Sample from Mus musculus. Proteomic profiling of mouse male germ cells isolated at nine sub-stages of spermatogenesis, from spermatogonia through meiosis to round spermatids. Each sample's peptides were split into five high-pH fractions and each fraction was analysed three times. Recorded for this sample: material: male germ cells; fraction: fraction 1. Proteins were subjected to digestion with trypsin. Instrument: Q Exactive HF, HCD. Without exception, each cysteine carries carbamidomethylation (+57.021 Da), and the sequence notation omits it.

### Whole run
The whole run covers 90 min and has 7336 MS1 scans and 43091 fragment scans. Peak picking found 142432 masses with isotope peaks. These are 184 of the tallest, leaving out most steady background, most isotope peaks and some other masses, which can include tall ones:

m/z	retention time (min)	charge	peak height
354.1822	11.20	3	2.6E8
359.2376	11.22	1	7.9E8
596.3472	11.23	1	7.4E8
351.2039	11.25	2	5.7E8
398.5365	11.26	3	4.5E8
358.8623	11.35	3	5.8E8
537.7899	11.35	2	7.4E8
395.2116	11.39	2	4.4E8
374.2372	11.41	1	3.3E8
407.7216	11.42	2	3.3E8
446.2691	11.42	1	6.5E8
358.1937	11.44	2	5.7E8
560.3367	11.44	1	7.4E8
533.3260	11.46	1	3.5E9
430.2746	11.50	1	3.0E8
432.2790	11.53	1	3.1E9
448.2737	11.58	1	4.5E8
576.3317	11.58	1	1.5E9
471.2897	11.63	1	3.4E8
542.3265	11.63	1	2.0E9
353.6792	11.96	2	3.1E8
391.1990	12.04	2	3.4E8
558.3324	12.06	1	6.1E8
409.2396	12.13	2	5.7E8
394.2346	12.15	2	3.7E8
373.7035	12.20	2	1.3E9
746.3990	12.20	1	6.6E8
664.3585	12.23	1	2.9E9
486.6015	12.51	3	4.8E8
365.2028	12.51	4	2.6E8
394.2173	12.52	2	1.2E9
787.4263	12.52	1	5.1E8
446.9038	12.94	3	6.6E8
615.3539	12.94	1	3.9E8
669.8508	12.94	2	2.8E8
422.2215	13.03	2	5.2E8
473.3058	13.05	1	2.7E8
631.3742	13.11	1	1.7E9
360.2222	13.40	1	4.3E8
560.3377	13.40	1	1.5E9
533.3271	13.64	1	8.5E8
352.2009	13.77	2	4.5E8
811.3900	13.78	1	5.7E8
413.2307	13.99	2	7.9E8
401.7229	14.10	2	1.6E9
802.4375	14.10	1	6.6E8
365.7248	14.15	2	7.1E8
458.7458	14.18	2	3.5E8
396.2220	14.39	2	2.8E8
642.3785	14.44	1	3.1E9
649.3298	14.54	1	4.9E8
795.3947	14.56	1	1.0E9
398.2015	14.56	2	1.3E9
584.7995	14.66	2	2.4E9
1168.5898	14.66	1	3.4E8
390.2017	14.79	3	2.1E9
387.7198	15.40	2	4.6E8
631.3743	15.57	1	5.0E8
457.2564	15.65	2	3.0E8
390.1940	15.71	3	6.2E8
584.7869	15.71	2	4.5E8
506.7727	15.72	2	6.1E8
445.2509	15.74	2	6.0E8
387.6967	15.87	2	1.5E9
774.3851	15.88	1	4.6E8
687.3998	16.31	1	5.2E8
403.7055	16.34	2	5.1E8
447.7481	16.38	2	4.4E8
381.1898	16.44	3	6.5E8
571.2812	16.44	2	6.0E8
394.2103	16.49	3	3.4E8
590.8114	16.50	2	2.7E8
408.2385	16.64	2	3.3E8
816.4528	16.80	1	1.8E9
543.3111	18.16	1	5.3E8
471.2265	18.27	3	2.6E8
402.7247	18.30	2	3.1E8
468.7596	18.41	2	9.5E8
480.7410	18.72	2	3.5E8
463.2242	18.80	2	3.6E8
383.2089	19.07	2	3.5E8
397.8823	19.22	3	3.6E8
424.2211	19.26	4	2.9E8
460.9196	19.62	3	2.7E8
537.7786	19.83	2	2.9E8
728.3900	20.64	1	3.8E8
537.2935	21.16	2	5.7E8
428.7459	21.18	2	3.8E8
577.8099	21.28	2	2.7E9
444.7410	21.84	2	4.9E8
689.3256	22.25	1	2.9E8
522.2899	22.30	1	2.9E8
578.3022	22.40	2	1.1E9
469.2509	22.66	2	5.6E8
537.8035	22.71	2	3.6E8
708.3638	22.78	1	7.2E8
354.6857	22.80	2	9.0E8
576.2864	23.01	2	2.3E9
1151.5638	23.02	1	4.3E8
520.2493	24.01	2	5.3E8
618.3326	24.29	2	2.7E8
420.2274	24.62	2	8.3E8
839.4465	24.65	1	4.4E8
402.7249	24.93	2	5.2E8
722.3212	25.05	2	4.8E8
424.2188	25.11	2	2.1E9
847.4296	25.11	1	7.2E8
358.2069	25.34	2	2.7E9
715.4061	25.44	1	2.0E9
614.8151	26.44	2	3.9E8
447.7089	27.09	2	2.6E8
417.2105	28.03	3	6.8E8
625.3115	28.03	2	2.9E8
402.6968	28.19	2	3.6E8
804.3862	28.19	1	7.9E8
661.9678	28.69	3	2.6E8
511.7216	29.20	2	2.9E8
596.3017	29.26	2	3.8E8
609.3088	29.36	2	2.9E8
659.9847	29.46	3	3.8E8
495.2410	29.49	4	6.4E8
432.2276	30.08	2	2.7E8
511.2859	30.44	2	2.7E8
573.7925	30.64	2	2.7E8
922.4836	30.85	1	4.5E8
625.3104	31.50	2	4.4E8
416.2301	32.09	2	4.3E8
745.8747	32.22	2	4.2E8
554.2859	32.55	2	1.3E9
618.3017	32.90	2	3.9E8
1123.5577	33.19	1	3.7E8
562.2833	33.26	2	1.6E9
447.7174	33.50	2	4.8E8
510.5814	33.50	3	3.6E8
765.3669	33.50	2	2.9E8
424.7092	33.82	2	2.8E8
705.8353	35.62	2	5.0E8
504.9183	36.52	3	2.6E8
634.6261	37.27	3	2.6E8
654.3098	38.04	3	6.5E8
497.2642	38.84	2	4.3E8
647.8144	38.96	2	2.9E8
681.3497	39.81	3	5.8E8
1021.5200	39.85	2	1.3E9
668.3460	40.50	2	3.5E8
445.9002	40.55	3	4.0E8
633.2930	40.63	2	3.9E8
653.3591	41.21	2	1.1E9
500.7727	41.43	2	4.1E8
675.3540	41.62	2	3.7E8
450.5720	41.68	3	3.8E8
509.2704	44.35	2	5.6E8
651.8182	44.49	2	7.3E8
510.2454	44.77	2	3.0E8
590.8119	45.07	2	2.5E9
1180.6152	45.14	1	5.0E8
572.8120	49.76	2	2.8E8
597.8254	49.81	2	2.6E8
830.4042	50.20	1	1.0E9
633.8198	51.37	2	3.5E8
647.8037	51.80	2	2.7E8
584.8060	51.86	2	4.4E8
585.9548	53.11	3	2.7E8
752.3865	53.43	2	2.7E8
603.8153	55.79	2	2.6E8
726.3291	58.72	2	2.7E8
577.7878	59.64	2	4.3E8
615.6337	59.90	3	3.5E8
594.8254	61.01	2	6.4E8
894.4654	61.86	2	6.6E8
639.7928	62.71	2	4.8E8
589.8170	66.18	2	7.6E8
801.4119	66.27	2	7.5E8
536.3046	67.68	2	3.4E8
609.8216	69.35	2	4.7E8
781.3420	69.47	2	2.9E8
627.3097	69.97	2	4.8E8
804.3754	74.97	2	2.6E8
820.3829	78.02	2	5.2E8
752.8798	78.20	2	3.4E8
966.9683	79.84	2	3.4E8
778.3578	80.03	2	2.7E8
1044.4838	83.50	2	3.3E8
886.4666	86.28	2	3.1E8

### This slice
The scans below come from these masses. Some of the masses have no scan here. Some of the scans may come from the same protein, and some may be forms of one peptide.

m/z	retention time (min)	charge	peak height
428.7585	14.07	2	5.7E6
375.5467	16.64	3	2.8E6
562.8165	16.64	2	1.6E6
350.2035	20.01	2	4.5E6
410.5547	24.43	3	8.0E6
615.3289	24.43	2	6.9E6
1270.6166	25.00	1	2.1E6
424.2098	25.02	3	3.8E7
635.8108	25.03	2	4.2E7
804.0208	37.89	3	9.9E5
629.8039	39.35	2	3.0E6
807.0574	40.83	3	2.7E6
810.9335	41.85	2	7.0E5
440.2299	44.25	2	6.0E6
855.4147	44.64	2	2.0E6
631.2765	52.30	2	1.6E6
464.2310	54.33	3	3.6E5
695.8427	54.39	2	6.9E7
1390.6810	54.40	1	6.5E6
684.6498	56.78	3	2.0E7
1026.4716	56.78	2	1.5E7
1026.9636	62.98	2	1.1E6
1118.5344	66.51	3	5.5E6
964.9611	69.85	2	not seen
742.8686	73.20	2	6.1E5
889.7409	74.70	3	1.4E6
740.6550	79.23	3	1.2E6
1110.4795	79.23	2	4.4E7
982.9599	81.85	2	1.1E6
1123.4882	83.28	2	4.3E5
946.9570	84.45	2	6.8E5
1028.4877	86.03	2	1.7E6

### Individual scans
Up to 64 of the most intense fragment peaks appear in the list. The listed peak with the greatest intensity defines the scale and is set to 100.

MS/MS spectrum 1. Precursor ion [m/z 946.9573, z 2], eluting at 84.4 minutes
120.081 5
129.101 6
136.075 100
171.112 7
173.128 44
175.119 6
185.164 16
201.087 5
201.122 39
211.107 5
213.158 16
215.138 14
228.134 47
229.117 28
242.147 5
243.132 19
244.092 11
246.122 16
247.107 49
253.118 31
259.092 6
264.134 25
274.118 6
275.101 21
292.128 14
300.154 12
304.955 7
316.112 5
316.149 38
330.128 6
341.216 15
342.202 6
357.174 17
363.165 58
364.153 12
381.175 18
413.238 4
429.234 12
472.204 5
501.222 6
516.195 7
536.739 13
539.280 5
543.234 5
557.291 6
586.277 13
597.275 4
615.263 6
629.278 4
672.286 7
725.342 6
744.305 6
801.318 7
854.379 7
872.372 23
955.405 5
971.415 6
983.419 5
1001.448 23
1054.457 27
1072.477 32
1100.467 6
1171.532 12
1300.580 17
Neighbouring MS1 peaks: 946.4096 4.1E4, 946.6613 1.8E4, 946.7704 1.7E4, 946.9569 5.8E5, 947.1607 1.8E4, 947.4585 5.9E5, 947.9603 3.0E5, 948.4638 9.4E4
Sequence: TVDLQDAEEAVELVQYA
Match probability: 99%
What each peak is: {"Imm-Y": 136.075, "y3-H2O": 363.165, "int VQ": 228.134, "a2": 173.128, "b2": 201.122, "b3": 316.149, "b10": 1072.477, "y2": 253.118, "int DL": 229.117, "b10-H2O": 1054.457, "int QY-CO": 264.134, "b9": 1001.448, "int EL": 243.132, "y3": 381.175, "b12": 1300.580, "int DLQ": 357.174, "int LV-CO": 185.164, "int LV": 213.158, "int LVQ": 341.216, "int EL-CO": 215.138, "int QY": 292.128, "y3-NH3": 364.153, "b4": 429.234, "int EAV": 300.154, "b11": 1171.532, "int QD": 244.092, "b8-H2O": 854.379, "int AV": 171.112, "int EE": 259.092, "int AEE": 330.128, "int VEL": 342.202, "b7-H2O": 725.342, "b5": 557.291, "int AE": 201.087, "b9-H2O": 983.419, "int DAE": 316.112, "int DLQD": 472.204, "b5-H2O": 539.280, "int LQ": 242.147, "int AVEL": 413.238}

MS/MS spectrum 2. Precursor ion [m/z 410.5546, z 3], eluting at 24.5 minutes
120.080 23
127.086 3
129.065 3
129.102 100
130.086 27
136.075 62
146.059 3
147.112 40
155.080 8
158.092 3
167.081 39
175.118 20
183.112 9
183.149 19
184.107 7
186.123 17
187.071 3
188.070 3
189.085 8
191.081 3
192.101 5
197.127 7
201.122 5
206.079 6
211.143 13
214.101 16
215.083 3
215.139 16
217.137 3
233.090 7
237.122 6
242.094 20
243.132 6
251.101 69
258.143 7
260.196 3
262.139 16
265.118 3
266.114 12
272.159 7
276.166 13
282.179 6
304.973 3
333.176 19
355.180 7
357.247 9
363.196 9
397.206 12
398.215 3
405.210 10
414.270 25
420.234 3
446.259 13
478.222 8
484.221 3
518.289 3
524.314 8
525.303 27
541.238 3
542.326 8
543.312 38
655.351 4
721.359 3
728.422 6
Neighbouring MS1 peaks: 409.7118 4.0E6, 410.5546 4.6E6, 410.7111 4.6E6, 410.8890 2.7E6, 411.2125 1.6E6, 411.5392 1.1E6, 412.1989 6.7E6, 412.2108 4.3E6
Sequence: QMLEGKPLADK
Match probability: 99%
What each peak is: {"y1-H2O": 129.102, "y1": 147.112, "y5": 543.312, "y1-NH3": 130.086, "y5-H2O": 525.303, "b2-H2O": 242.094, "y3": 333.176, "y2": 262.139, "y4": 446.259, "int PLAD": 397.206, "y5^2": 272.159, "b3-H2O": 355.180, "int PLA": 282.179, "y7": 728.422, "b4-H2O": 484.221, "y8-H2O^2": 420.234, "b5-H2O": 541.238}

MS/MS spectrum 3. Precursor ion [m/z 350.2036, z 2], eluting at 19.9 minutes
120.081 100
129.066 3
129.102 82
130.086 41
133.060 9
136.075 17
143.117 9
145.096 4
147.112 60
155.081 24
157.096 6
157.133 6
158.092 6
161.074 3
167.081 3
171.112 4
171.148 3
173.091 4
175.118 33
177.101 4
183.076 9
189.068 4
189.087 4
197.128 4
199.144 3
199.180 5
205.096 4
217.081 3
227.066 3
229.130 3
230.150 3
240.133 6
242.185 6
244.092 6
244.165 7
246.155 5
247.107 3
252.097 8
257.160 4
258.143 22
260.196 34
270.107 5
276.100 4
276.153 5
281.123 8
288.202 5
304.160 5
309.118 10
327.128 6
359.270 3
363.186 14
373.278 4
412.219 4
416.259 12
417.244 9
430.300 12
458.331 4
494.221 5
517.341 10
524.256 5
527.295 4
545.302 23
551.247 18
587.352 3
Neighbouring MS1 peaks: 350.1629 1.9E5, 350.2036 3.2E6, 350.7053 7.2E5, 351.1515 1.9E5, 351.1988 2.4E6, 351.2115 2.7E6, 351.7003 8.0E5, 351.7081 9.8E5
Sequence: [Gln->pyro-Glu]-QASGLLK
Match probability: 99%
What each peak is: {"y1-H2O": 129.102, "y1": 147.112, "y1-NH3": 130.086, "y2": 260.196, "a2": 155.081, "int SGL": 258.143, "y4": 430.300, "b4-H2O": 309.118, "b2": 183.076, "b3-H2O": 252.097, "y2-H2O": 242.185, "int SGL-H2O": 240.133, "b4": 327.128, "b3": 270.107, "y3": 373.278}

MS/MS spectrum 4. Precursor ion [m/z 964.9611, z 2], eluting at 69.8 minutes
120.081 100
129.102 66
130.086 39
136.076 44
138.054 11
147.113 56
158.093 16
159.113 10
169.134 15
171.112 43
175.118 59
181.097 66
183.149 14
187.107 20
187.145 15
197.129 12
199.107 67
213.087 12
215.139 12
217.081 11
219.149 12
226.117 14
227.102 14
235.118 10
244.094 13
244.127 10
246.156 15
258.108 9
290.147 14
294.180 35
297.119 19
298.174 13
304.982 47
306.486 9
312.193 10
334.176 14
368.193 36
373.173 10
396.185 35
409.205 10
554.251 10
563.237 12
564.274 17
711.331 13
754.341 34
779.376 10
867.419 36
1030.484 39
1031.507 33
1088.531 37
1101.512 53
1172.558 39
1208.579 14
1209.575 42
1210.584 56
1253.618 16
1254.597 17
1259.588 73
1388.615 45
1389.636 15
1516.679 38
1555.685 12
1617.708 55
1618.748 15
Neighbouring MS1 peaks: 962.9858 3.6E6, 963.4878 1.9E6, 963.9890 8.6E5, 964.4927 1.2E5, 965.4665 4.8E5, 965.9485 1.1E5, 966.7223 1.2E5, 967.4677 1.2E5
Sequence: PTLTQESAAYIAEEYSR
Match probability: 99%
What each peak is: {"y11": 1259.588, "b2": 199.107, "b2-H2O": 181.097, "y1": 175.118, "y14": 1617.708, "y9": 1101.512, "y12": 1388.615, "Imm-Y": 136.076, "a2": 171.112, "y8": 1030.484, "y10": 1172.558, "y13": 1516.679, "y7": 867.419, "b3-H2O": 294.180, "y6": 754.341, "y1-NH3": 158.093, "int TL-CO": 187.145, "int TL-H2O": 197.129, "int TL": 215.139, "int ES": 217.081, "b3": 312.193, "y4": 554.251, "int QE": 258.108}

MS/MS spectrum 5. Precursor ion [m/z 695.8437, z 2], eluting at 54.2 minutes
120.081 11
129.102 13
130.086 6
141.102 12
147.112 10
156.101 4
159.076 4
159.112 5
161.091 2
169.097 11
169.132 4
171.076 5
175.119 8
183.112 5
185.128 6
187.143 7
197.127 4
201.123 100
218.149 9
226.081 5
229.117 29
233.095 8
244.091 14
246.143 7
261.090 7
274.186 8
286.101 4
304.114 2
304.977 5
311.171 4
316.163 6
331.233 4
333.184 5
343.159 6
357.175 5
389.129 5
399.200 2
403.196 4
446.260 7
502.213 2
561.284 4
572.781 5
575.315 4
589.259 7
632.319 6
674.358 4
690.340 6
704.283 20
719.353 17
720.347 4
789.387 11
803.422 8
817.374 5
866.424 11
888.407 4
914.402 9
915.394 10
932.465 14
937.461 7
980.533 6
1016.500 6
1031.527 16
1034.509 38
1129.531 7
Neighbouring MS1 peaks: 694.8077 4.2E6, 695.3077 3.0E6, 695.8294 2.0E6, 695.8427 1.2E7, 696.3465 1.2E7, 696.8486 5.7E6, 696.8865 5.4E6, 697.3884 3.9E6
Sequence: DIQPAFSADDIAK
Match probability: 99%
What each peak is: {"a2": 201.123, "y10": 1034.509, "b2": 229.117, "y7": 719.353, "y1-H2O": 129.102, "int PA-CO": 141.102, "int PA": 169.097, "Imm-F": 120.081, "y8": 866.424, "y1": 147.112, "y2": 218.149, "y4": 446.260, "y9": 937.461, "int PAFSAD": 589.259, "y6": 632.319, "y1-NH3": 130.086, "int IA": 185.128, "int PAF": 316.163, "y10-H2O": 1016.500, "b3": 357.175, "int SADD": 389.129, "y11-H2O^2": 572.781, "y5": 561.284, "y3": 331.233, "int SA": 159.076, "int PAFS": 403.196}
Probable second peptide in the scan: SSSVVELDLEGTR [z=2] - y1 175.119, y3 333.184, y5 575.315, y6 690.340, y7 803.422, y8 932.465, y9 1031.527

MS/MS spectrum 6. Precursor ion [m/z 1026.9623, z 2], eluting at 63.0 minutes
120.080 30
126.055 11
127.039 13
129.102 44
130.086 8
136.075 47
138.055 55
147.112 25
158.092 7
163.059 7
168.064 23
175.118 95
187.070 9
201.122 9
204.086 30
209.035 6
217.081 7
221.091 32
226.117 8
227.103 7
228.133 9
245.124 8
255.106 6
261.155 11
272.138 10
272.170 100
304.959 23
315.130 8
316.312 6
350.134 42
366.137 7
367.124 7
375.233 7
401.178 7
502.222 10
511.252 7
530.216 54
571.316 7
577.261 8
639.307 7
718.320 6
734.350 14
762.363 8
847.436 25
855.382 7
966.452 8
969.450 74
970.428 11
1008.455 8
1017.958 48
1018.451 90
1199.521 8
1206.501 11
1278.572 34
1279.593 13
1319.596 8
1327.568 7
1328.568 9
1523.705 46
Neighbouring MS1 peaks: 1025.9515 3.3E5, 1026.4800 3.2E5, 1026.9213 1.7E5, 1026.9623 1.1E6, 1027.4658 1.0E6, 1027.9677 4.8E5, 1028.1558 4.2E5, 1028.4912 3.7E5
Sequence: N[Deamidated]REEPFSSEEIQACLSR
Match probability: 99%
What each peak is: {"y1": 175.118, "prec-NH3^2": 1018.451, "y16^2": 969.450, "b4": 530.216, "prec-H2O^2": 1017.958, "y13": 1523.705, "Imm-F": 120.080, "y7": 847.436, "y6": 734.350, "y11": 1279.593, "b10": 1206.501, "b2": 272.138, "a4": 502.222, "int LS": 201.122, "y13^2": 762.363, "y2-NH3": 245.124, "b11": 1319.596, "b3": 401.178, "y1-NH3": 158.092, "y3": 375.233, "int EP": 227.103, "int SE": 217.081, "b2-NH3": 255.106}

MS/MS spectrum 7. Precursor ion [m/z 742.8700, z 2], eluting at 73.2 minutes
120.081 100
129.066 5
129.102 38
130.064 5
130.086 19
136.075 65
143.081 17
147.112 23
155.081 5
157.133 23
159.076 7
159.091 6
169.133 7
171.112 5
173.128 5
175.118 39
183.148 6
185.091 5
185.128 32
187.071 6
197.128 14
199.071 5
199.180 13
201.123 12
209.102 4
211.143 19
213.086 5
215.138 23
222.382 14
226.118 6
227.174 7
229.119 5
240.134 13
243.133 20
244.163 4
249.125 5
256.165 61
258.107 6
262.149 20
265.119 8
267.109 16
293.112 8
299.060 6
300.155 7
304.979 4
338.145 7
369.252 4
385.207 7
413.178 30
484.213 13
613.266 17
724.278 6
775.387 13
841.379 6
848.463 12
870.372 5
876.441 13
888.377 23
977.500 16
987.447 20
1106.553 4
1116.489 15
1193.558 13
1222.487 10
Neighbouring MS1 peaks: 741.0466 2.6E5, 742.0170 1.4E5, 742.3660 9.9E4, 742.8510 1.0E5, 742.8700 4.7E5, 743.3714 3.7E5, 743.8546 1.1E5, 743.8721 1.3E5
Sequence: AALLEVFQEAHEQ
Match probability: 99%
What each peak is: {"Imm-F": 120.081, "b3": 256.165, "y3": 413.178, "y7": 888.377, "y8": 987.447, "y5": 613.266, "b2": 143.081, "y9": 1116.489, "y4": 484.213, "int EAH": 338.145, "y2-H2O": 258.107, "y6-NH3": 724.278, "y1-H2O": 129.066, "y7-H2O": 870.372, "b4": 369.252}

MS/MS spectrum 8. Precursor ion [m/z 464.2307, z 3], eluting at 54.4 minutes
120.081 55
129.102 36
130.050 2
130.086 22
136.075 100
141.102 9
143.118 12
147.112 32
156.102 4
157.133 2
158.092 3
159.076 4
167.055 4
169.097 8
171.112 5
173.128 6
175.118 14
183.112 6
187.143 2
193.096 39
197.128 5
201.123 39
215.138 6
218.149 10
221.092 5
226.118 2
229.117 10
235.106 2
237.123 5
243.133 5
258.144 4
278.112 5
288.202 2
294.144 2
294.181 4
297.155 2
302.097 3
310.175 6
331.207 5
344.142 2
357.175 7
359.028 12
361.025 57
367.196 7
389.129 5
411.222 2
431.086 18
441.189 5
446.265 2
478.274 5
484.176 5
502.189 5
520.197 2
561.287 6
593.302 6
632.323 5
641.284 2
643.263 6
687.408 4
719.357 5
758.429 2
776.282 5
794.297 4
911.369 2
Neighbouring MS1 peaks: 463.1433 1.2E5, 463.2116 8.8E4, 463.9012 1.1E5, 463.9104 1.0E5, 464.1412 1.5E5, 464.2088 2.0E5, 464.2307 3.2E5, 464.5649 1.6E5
Same neutral mass as scan 5, in a different charge state and at about the same time. Shared peaks include scan 5's b2, b3, y1, y2, y5, y6 and y7.
Sequence: DIQPAFSADDIAK
Match probability: 99%
What each peak is: {"Imm-F": 120.081, "a2": 201.123, "y1-H2O": 129.102, "y1": 147.112, "y1-NH3": 130.086, "y2": 218.149, "b2": 229.117, "b3": 357.175, "y5": 561.287, "y7": 719.357, "int SADD": 389.129, "y6": 632.323, "int ADD": 302.097, "int QPA": 297.155, "int DDI": 344.142}

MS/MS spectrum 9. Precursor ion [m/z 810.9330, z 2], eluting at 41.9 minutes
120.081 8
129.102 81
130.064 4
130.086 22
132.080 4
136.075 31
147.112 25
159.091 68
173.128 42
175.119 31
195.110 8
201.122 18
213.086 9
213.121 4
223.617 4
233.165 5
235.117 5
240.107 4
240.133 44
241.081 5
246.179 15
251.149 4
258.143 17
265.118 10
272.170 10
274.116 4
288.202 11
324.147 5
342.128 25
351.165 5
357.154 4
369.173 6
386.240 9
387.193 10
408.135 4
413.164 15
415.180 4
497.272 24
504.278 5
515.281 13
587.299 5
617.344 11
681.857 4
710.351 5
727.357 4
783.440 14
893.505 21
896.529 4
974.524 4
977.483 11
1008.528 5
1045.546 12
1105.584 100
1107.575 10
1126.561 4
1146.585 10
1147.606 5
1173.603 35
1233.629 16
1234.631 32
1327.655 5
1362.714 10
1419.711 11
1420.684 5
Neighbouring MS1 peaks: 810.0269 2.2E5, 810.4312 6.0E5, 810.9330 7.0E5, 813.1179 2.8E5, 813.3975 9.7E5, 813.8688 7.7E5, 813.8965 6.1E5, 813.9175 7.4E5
Sequence: KEKEPDYILLSER picked at isotope +1
Match probability: 99%
What each peak is: {"y9": 1105.584, "b2-H2O": 240.133, "y10": 1234.631, "Imm-Y": 136.075, "y1": 175.119, "int EPD": 342.128, "b4-H2O": 497.272, "y7": 893.505, "b2": 258.143, "b4": 515.281, "y11": 1362.714, "b3": 386.240, "y8": 1008.528, "y4": 504.278, "b6": 727.357, "y11^2": 681.857}

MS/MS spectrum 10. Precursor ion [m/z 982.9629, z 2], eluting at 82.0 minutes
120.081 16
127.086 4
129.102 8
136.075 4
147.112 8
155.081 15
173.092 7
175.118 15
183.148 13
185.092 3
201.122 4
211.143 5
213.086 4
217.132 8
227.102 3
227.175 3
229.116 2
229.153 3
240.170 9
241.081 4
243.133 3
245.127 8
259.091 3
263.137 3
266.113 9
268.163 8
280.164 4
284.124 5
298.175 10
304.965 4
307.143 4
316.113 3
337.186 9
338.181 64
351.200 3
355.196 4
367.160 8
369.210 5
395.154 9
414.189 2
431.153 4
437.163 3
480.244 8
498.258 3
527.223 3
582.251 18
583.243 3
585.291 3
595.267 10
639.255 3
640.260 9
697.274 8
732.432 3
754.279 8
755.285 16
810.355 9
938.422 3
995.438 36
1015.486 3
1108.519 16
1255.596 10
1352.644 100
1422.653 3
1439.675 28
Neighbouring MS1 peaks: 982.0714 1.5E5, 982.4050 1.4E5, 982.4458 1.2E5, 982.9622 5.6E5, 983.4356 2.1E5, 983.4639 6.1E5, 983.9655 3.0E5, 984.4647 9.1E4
Sequence: EEGPLSPFLGQLDEDYR
Match probability: 99%
What each peak is: {"y11": 1352.644, "y2": 338.181, "y8": 995.438, "y12": 1439.675, "y4": 582.251, "Imm-F": 120.081, "y9": 1108.519, "int GP": 155.081, "y1": 175.118, "int PL-CO": 183.148, "y10": 1255.596, "int PLS": 298.175, "b6-H2O": 595.267, "y6": 810.355, "b4-H2O": 395.154, "int EGP-H2O": 266.113, "int PF": 245.127, "int GPL": 268.163, "y5": 697.274, "int PF-CO": 217.132, "int PL": 211.143, "int EGP": 284.124, "b2-H2O": 241.081, "Imm-Y": 136.075, "int LS": 201.122, "int GP-CO": 127.086, "int GPLS": 355.196, "int PLS-H2O": 280.164, "y7": 938.422, "y12-NH3": 1422.653, "b3": 316.113, "b2": 259.091, "int SP": 185.092, "int LD": 229.116}

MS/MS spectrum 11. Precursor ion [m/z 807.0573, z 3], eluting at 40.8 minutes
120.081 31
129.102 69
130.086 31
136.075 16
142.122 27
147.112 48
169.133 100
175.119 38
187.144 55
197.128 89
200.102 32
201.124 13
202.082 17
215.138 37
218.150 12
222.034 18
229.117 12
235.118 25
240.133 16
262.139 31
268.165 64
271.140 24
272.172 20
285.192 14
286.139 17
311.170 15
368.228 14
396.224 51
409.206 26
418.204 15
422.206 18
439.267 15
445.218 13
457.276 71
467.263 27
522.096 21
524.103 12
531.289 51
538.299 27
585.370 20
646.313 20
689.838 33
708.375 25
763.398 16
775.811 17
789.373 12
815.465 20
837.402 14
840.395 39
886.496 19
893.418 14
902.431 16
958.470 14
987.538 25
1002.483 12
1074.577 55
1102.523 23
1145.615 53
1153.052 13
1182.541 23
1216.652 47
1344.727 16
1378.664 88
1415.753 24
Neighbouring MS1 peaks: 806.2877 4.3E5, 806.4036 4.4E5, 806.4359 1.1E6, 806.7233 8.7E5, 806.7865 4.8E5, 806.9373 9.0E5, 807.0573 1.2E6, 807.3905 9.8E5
Sequence: ITSNSLETGHPVENVGHDLGGER picked at isotope +1
Match probability: 99%
What each peak is: {"b2-H2O": 197.128, "y13": 1378.664, "a2": 187.144, "y5": 531.289, "y8": 840.395, "y1": 175.119, "b2": 215.138, "y13^2": 689.838, "int NVG": 271.140, "y21^2": 1102.523, "y11": 1182.541, "y6": 646.313, "int DLG": 286.139, "y4": 418.204, "y18^2": 958.470, "y17-NH3^2": 893.418, "y16^2": 837.402, "y22^2": 1153.052}

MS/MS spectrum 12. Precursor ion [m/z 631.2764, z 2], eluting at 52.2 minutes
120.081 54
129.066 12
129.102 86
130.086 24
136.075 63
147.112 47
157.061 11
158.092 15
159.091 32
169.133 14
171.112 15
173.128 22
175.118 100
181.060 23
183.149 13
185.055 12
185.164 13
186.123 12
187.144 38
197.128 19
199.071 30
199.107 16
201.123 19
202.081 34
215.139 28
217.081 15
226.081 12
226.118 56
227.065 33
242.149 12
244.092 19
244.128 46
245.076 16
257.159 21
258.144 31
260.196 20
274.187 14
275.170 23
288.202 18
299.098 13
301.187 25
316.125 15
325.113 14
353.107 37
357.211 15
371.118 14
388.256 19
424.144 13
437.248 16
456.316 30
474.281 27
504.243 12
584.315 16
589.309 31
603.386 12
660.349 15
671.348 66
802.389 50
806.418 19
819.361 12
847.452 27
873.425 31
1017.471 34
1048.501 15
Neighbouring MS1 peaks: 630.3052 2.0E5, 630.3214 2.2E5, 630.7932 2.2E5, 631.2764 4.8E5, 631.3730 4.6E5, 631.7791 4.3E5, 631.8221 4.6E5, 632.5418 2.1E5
Sequence: EDGSAMSFYVR
Match probability: 99%
What each peak is: {"y1": 175.118, "y5": 671.348, "Imm-Y": 136.075, "Imm-F": 120.081, "y6": 802.389, "y9": 1017.471, "b2-H2O": 227.065, "y7": 873.425, "y2-NH3": 257.159, "y3": 437.248, "y4": 584.315, "b2": 245.076, "a2": 217.081, "y1-NH3": 158.092, "b4-H2O": 371.118, "y2": 274.187}

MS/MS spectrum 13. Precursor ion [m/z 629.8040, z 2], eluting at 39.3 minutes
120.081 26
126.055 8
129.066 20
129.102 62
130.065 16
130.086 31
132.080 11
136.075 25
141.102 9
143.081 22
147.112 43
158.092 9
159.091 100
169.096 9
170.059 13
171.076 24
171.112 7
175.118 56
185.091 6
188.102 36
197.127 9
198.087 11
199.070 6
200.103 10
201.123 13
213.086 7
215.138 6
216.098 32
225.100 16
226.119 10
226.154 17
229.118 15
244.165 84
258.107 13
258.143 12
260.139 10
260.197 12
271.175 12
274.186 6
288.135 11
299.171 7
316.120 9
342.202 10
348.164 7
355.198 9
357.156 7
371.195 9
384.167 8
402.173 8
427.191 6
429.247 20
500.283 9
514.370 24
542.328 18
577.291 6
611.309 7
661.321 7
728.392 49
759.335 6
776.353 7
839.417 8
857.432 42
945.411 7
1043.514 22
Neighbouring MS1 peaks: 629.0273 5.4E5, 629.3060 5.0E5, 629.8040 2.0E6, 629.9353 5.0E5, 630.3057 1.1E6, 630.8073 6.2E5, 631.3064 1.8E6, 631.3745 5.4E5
Sequence: NTWEGEIGQPK
Match probability: 99%
What each peak is: {"Imm-W": 159.091, "y2": 244.165, "y1-H2O": 129.102, "y7": 728.392, "y1": 147.112, "y8": 857.432, "a2": 188.102, "b2": 216.098, "y1-NH3": 130.086, "y9": 1043.514, "y4": 429.247, "y5": 542.328, "y2-H2O": 226.154, "b2-H2O": 198.087, "int TW": 288.135, "int QP": 226.119, "int TW-CO": 260.139, "y3-NH3": 355.198, "b3": 402.173, "y8-H2O": 839.417, "b3-H2O": 384.167, "int IG": 171.112, "int IGQ": 299.171, "b2-NH3": 199.070}

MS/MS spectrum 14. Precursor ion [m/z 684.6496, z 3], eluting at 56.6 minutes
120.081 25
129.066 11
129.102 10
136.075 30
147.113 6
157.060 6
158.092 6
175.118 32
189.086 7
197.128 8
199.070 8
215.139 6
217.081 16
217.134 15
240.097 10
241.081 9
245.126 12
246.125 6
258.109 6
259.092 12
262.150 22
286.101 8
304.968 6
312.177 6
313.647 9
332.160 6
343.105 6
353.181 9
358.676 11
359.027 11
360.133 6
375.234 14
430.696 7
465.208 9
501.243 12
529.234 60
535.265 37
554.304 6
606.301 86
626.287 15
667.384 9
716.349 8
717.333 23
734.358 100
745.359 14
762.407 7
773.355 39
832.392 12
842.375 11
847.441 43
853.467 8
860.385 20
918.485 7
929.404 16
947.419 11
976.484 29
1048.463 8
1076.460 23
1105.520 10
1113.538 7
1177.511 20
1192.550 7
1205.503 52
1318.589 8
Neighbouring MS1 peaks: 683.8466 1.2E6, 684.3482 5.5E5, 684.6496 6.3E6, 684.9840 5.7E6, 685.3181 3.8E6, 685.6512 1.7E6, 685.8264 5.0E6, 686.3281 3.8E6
Relative to scan 6, the neutral mass is about 0.98 Da lighter. Recurring here: scan 6's y1, y3, y6 and y7. Moved by the same mass: scan 6's b4 to 529.234, b10 to 1205.503, b11 to 1318.589.
Sequence: NREEPFSSEEIQACLSR
Match probability: 99%
What each peak is: {"y6": 734.358, "y5": 606.301, "b4": 529.234, "b10": 1205.503, "y7": 847.441, "b6": 773.355, "y4": 535.265, "y1": 175.118, "y8": 976.484, "Imm-F": 120.081, "b9": 1076.460, "y6-NH3": 717.333, "y2": 262.150, "b7": 860.385, "a10": 1177.511, "int SE": 217.081, "b8-H2O": 929.404, "b5": 626.287, "a6": 745.359, "y3": 375.234, "a4": 501.243, "a7": 832.392, "int EE": 259.092, "y2-NH3": 245.126, "b8": 947.419, "b7-H2O": 842.375, "y6-H2O^2": 358.676, "y9": 1105.520, "b5^2": 313.647, "int EE-H2O": 241.081, "b8-H2O^2": 465.208, "int SE-H2O": 199.070, "y6-H2O": 716.349, "b11": 1318.589, "a9": 1048.463, "y10": 1192.550, "int SE-CO": 189.086, "b7^2": 430.696, "y1-NH3": 158.092, "int PFS": 332.160, "int QAC": 360.133}

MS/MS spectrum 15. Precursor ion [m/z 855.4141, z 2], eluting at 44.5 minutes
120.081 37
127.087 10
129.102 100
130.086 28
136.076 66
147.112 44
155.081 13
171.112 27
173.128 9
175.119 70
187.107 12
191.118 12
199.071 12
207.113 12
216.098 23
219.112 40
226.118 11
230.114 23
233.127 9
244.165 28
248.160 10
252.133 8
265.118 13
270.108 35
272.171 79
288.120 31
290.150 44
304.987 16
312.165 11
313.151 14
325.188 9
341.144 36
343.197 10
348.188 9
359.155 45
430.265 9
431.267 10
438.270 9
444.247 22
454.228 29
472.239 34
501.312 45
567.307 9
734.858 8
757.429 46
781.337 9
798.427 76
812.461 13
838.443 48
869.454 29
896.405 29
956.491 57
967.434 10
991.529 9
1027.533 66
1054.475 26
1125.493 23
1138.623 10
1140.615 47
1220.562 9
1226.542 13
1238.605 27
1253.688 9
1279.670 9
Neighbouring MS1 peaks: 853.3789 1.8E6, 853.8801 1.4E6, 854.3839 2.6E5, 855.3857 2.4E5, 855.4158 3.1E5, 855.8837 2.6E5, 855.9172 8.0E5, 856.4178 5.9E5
Sequence: ESAALLASAPMS[Phospho]PTKR
Match probability: 98%
What each peak is: {"y7-H3PO4": 798.427, "y1": 175.119, "y10-H3PO4": 1027.533, "y9-H3PO4": 956.491, "y11-H3PO4": 1140.615, "b4": 359.155, "y4": 501.312, "b4-H2O": 341.144, "b3-H2O": 270.108, "b5": 472.239, "b3": 288.120, "b5-H2O": 454.228, "y8-H3PO4": 869.454, "y7": 896.405, "y11": 1238.605, "y9": 1054.475, "y10": 1125.493, "int SAA": 230.114, "a5": 444.247, "b2-H2O": 199.071, "y8": 967.434, "int SAAL": 343.197, "y12-H3PO4": 1253.688, "y6-H2O": 781.337, "b6-H2O": 567.307}

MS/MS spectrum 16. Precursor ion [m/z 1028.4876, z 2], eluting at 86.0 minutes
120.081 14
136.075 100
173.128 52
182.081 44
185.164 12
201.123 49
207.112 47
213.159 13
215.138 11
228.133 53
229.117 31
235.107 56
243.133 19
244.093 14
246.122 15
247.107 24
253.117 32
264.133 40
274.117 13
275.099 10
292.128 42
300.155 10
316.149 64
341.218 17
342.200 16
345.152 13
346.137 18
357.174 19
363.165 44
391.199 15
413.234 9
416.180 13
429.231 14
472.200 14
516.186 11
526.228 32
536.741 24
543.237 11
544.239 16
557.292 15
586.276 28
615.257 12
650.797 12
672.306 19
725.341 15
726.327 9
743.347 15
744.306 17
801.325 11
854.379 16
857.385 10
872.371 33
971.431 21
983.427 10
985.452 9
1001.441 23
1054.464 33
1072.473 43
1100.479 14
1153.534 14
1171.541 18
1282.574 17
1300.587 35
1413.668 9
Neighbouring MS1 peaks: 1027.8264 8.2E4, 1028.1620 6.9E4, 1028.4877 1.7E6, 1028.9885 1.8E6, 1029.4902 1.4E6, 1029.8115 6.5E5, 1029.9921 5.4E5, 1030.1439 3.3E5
Relative to scan 1, this peptide measures about 163.06 Da heavier. The peaks in common include scan 1's b2, b3, b4, b5, b9, b10, b11 and b12. Moved by the same mass: scan 1's y2 to 416.180 (y3 here), y3 to 544.239 (y4 here).
Sequence: TVDLQDAEEAVELVQYAY
Match probability: 99%
What each peak is: {"Imm-Y": 136.075, "b3": 316.149, "y2-H2O": 235.107, "int VQ": 228.133, "a2": 173.128, "b2": 201.123, "y1": 182.081, "int QYA": 363.165, "b10": 1072.473, "int QY": 292.128, "int QY-CO": 264.133, "b12": 1300.587, "b10-H2O": 1054.464, "y2": 253.117, "y4-H2O": 526.228, "int DL": 229.117, "b9": 1001.441, "int EL": 243.133, "int DLQ": 357.174, "b11": 1171.541, "int LVQ": 341.218, "b12-H2O": 1282.574, "int VEL": 342.200, "b8-H2O": 854.379, "y4": 544.239, "b5": 557.292, "int VQY": 391.199, "b7-H2O": 725.341, "b7": 743.347, "b4": 429.231, "b11-H2O": 1153.534, "int QD": 244.093, "int DLQD": 472.200, "y3": 416.180, "int LV": 213.159, "int LV-CO": 185.164, "int EL-CO": 215.138, "int EAV": 300.155, "b9-H2O": 983.427, "b13": 1413.668, "b7-NH3": 726.327}

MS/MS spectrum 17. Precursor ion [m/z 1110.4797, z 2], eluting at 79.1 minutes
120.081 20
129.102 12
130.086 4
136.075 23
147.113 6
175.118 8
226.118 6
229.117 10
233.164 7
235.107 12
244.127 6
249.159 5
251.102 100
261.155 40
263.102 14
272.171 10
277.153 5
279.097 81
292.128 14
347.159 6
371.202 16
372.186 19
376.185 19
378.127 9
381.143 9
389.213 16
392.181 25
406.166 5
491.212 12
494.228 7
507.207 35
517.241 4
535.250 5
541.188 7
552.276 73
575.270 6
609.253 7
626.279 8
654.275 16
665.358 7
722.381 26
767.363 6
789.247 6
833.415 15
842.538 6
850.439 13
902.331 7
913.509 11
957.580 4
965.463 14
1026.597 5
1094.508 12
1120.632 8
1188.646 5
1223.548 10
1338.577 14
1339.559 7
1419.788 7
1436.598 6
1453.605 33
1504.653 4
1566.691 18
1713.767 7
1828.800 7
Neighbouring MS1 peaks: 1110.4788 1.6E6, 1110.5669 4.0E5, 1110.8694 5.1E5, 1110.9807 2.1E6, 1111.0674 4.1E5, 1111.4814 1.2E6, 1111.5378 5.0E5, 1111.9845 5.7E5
Sequence: DYLDFLDDEEDQGIYQNK
Match probability: 99%
What each peak is: {"a2": 251.102, "b2": 279.097, "y4": 552.276, "y2": 261.155, "b4": 507.207, "y12": 1453.605, "y6": 722.381, "b3": 392.181, "Imm-Y": 136.075, "Imm-F": 120.081, "int LDF": 376.185, "y3-NH3": 372.186, "y13": 1566.691, "b5": 654.275, "y3": 389.213, "y3-H2O": 371.202, "y7-NH3": 833.415, "int DF": 263.102, "y8": 965.463, "int YQ": 292.128, "y11": 1338.577, "y7": 850.439, "y1-H2O": 129.102, "y9": 1094.508, "int DFLD": 491.212, "int DF-CO": 235.107, "y10": 1223.548, "int LD": 229.117, "a5": 626.279, "y5": 665.358, "y14": 1713.767, "b6": 767.363, "y2-NH3": 244.127, "y1": 147.113, "int YL": 277.153, "int YL-CO": 249.159, "y4-NH3": 535.250, "y1-NH3": 130.086}

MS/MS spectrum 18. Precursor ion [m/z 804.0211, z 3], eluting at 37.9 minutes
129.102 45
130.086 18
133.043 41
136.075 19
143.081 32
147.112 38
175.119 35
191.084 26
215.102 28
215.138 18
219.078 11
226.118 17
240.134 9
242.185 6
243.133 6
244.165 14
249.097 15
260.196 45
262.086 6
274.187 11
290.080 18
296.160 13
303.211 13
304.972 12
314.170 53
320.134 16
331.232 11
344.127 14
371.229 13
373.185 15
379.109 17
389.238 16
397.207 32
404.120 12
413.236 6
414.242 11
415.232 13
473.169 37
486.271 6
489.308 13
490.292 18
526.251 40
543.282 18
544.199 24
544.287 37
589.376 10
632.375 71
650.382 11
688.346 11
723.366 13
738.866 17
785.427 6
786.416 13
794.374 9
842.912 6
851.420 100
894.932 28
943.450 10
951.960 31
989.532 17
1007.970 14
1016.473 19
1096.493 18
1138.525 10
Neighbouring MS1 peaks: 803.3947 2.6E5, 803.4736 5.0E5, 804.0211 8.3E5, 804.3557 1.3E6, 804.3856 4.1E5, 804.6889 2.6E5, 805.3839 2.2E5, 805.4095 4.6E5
Sequence: SMCENSPQTSSPDLSSEELRR
Match probability: 90%
What each peak is: {"y15^2": 851.420, "Imm-C(cam)": 133.043, "y1": 175.119, "y17^2": 951.960, "y16^2": 894.932, "a2": 191.084, "y18^2": 1016.473, "y19^2": 1096.493, "b3": 379.109, "y13^2": 738.866, "y8": 989.532, "y18-NH3^2": 1007.970, "int CEN": 404.120, "b2": 219.078, "y12^2": 688.346, "y17-NH3^2": 943.450, "y14-NH3^2": 794.374, "y15-NH3^2": 842.912, "y8-H2O^2": 486.271}

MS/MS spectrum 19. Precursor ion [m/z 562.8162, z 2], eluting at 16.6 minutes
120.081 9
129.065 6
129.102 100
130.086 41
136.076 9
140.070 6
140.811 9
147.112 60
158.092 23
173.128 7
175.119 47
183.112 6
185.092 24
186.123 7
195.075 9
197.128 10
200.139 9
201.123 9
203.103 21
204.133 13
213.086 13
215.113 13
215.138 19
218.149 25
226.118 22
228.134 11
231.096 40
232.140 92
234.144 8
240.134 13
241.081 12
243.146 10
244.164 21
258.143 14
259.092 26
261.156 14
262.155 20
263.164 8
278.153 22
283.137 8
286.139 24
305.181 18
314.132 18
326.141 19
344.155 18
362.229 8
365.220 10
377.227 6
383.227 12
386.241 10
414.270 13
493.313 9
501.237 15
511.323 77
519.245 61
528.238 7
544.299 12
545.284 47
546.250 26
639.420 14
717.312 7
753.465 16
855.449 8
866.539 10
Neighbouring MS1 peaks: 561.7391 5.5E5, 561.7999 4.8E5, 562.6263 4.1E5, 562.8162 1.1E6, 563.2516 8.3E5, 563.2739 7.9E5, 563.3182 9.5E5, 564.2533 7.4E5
Sequence: EEINKPPVAK
Match probability: 99%
What each peak is: {"y1-H2O": 129.102, "y5": 511.323, "y1": 147.112, "y1-NH3": 130.086, "a2": 231.096, "b2": 259.092, "y2": 218.149, "y7": 753.465, "y6": 639.420, "y4": 414.270, "b2-H2O": 241.081, "int PPVA": 365.220, "y8": 866.539, "y2-NH3": 201.123, "y2-H2O": 200.139}

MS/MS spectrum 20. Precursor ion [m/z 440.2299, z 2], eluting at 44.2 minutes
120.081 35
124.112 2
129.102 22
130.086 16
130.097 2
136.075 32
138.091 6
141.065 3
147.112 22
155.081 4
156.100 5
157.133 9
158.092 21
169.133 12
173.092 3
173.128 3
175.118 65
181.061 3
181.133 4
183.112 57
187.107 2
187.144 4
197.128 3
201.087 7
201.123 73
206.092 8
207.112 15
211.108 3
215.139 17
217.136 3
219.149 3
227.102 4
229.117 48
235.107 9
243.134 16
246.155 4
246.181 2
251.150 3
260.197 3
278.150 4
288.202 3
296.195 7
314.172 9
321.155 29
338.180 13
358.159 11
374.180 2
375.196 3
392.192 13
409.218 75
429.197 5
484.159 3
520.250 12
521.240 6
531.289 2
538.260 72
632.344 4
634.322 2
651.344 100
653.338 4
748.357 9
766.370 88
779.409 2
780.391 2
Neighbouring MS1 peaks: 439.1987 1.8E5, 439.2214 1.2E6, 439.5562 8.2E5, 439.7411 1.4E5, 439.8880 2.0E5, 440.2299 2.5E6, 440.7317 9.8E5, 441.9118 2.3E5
Sequence: LDLEAYR
Match probability: 99%
What each peak is: {"y5": 651.344, "y6": 766.370, "y3": 409.218, "a2": 201.123, "y4": 538.260, "y1": 175.118, "b2": 229.117, "Imm-Y": 136.075, "y2-NH3": 321.155, "y1-NH3": 158.092, "int LE-CO": 215.139, "int LE": 243.134, "int AY-CO": 207.112, "y2": 338.180, "y3-NH3": 392.192, "y4-H2O": 520.250, "int DLE": 358.159, "y6-H2O": 748.357, "int LEA": 314.172, "int AY": 235.107, "int EA": 201.087, "int DLEA": 429.197, "int EA-CO": 173.092, "b2-H2O": 211.108, "y5-NH3": 634.322}

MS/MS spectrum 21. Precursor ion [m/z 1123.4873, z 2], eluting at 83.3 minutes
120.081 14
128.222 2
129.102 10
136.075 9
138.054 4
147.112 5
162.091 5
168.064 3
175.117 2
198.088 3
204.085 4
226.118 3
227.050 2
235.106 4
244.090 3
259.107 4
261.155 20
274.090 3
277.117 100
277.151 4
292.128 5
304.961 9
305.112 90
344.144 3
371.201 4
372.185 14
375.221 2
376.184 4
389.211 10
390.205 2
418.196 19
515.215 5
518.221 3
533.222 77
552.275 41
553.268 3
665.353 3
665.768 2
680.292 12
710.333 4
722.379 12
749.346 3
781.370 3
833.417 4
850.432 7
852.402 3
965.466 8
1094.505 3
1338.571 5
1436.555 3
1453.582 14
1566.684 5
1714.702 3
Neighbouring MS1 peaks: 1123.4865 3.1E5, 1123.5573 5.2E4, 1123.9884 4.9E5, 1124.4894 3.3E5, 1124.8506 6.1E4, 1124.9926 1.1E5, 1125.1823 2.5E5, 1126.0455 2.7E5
Relative to scan 17, the neutral mass is about 26.02 Da heavier. Recurring here: scan 17's y4, y5, y6, y7, y8, y9, y11 and y13. Shifted by that mass: that scan's b2 to 305.112, b3 to 418.196, b4 to 533.222, b5 to 680.292.
Sequence: [Delta:H(2)C(2)]-DYLDFLDDEEDQGIYQNK
Match probability: 85%
What each peak is: {"a2": 277.117, "b2": 305.112, "b4": 533.222, "y4": 552.275, "y2": 261.155, "b3": 418.196, "Imm-F": 120.081, "y3-NH3": 372.185, "y6": 722.379, "b5": 680.292, "y3": 389.211, "y1-H2O": 129.102, "Imm-Y": 136.075, "y8": 965.466, "y7": 850.432, "int YQ": 292.128, "y13": 1566.684, "y11": 1338.571, "y1": 147.112, "b4-H2O": 515.215, "int YL": 277.151, "y3-H2O": 371.201, "int LDF": 376.184, "y7-NH3": 833.417, "int LDD": 344.144, "y9": 1094.505, "y5": 665.353, "int DQ": 244.090, "a3": 390.205}

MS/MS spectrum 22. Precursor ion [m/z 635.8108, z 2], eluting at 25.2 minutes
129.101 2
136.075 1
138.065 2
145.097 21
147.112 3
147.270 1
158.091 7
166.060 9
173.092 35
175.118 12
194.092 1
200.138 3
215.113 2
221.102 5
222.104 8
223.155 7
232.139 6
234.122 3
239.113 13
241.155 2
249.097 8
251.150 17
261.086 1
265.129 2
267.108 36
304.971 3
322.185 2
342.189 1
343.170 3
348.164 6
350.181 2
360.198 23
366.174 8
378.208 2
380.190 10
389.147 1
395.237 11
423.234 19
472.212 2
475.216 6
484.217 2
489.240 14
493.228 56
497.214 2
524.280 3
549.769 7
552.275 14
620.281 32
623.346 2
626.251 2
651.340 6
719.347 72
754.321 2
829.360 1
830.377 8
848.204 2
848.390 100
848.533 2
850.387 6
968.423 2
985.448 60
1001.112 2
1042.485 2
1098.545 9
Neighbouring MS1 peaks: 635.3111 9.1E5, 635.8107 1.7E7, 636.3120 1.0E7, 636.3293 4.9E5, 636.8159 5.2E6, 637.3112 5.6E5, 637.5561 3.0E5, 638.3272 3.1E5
Sequence: TAIHEVMEQGR
Match probability: 99%
What each peak is: {"y7": 848.390, "y6": 719.347, "y8": 985.448, "y8^2": 493.228, "int HE": 267.108, "b2": 173.092, "y5": 620.281, "y3": 360.198, "a2": 145.097, "b4": 423.234, "int IH": 251.150, "b5": 552.275, "y4": 489.240, "int HE-CO": 239.113, "y1": 175.118, "a4": 395.237, "int IHE": 380.190, "int HEV": 366.174, "int HE-H2O": 249.097, "y7-H2O": 830.377, "int IH-CO": 223.155, "y9^2": 549.769, "y1-NH3": 158.091, "b6": 651.340, "int HEV-H2O": 348.164, "y2": 232.139, "a5": 524.280, "y3-NH3": 343.170, "y2-NH3": 215.113, "int HEVM": 497.214, "a6": 623.346, "y8-NH3": 968.423, "int AIH": 322.185, "y4-NH3": 472.212, "y8-H2O^2": 484.217, "y3-H2O": 342.189, "int MEQ": 389.147}

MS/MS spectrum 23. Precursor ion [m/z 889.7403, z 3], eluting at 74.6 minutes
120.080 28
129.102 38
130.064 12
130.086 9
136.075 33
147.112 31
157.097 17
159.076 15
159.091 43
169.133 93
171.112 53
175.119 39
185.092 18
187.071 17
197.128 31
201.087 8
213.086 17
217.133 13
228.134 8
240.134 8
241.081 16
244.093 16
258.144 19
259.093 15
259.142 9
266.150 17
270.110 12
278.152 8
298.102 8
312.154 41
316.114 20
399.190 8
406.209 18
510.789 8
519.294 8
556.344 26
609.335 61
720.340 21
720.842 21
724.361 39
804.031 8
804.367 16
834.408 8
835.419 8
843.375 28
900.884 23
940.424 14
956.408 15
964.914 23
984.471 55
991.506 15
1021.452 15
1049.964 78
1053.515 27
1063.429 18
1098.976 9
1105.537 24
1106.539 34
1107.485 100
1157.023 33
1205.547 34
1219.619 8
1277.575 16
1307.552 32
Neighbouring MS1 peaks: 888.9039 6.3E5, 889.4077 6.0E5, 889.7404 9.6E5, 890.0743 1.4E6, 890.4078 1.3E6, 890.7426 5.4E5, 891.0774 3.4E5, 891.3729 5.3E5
Sequence: LGSPVDGLQDMDRDDLTDDSVFTR
Match probability: 99%
What each peak is: {"y19^2": 1107.485, "int PV-CO": 169.133, "y18^2": 1049.964, "y5": 609.335, "b2": 171.112, "int PVD": 312.154, "y1": 175.119, "y6": 724.361, "y21^2": 1205.547, "y20^2": 1157.023, "int PV": 197.128, "Imm-F": 120.080, "y14^2": 843.375, "y9": 1053.515, "y15^2": 900.884, "y16^2": 964.914, "y12^2 isotope": 720.842, "y12^2": 720.340, "b3": 258.144, "int SP": 185.092, "y3-NH3": 406.209, "int SP-CO": 157.097, "int QD": 244.093, "y23^2": 1277.575, "y21^3 isotope": 804.367, "y16-NH3^2": 956.408, "y17^2": 1021.452, "y8": 940.424, "y2-NH3": 259.142, "y19-NH3^2": 1098.976, "b3-H2O": 240.134, "y21^3": 804.031}

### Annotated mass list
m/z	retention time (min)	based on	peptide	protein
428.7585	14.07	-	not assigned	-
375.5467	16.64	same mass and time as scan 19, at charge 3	EEINKPPVAK	Kiaa0319l
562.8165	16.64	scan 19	EEINKPPVAK	Kiaa0319l
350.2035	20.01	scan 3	[Gln->pyro-Glu]-QASGLLK	Pdhb
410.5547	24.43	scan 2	QMLEGKPLADK	Wrnip1
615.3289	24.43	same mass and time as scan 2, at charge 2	QMLEGKPLADK	Wrnip1
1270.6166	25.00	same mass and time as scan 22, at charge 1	TAIHEVMEQGR	Mcm3
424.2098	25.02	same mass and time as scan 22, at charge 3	TAIHEVMEQGR	Mcm3
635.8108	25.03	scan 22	TAIHEVMEQGR	Mcm3
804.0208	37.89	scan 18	SMCENSPQTSSPDLSSEELRR	Atxn3
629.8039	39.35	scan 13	NTWEGEIGQPK	Znf318
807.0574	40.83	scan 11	ITSNSLETGHPVENVGHDLGGER picked at isotope +1	Znf318
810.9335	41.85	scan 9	KEKEPDYILLSER picked at isotope +1	Stau2
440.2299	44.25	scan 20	LDLEAYR	Terf2ip
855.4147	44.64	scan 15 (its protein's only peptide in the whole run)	ESAALLASAPMS[Phospho]PTKR	Scnm1 (rests on one peptide)
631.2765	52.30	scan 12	EDGSAMSFYVR	Terf2ip
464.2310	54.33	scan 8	DIQPAFSADDIAK	Mcm3
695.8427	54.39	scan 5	DIQPAFSADDIAK	Mcm3
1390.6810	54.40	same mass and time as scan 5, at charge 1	DIQPAFSADDIAK	Mcm3
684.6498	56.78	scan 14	NREEPFSSEEIQACLSR	Mcm3
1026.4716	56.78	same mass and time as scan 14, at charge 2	NREEPFSSEEIQACLSR	Mcm3
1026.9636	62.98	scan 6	N[Deamidated]REEPFSSEEIQACLSR	Mcm3
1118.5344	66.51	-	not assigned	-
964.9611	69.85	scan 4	PTLTQESAAYIAEEYSR	Mcm3
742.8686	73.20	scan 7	AALLEVFQEAHEQ	Mcm3
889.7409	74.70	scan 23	LGSPVDGLQDMDRDDLTDDSVFTR	Znf318
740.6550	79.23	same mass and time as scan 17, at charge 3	DYLDFLDDEEDQGIYQNK	Mcm3
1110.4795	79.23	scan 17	DYLDFLDDEEDQGIYQNK	Mcm3
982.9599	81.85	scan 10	EEGPLSPFLGQLDEDYR	Znf318
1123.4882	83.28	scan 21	[Delta:H(2)C(2)]-DYLDFLDDEEDQGIYQNK	Mcm3
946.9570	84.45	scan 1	TVDLQDAEEAVELVQYA	Mcm3
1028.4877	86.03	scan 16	TVDLQDAEEAVELVQYAY	Mcm3

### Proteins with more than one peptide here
- Scans 1, 4, 5, 6, 7, 8, 14, 16, 17, 21 and 22: 8 peptides of DNA replication licensing factor MCM3 (Mcm3, P25206). These scans cover residues 18-35, 271-283, 420-430, 580-596, 636-653, 753-765 and 779-795 of its 812 residues.
- Scans 10, 11, 13 and 23: 4 peptides of Zinc finger protein 318 (Znf318, Q99PP2). These scans cover residues 203-226, 241-257, 1839-1849 and 2052-2074 of its 2237 residues.
- Scans 12 and 20: 2 peptides of Telomeric repeat-binding factor 2-interacting protein 1 (Terf2ip, Q91VL8). These scans cover residues 24-34 and 94-100 of its 393 residues.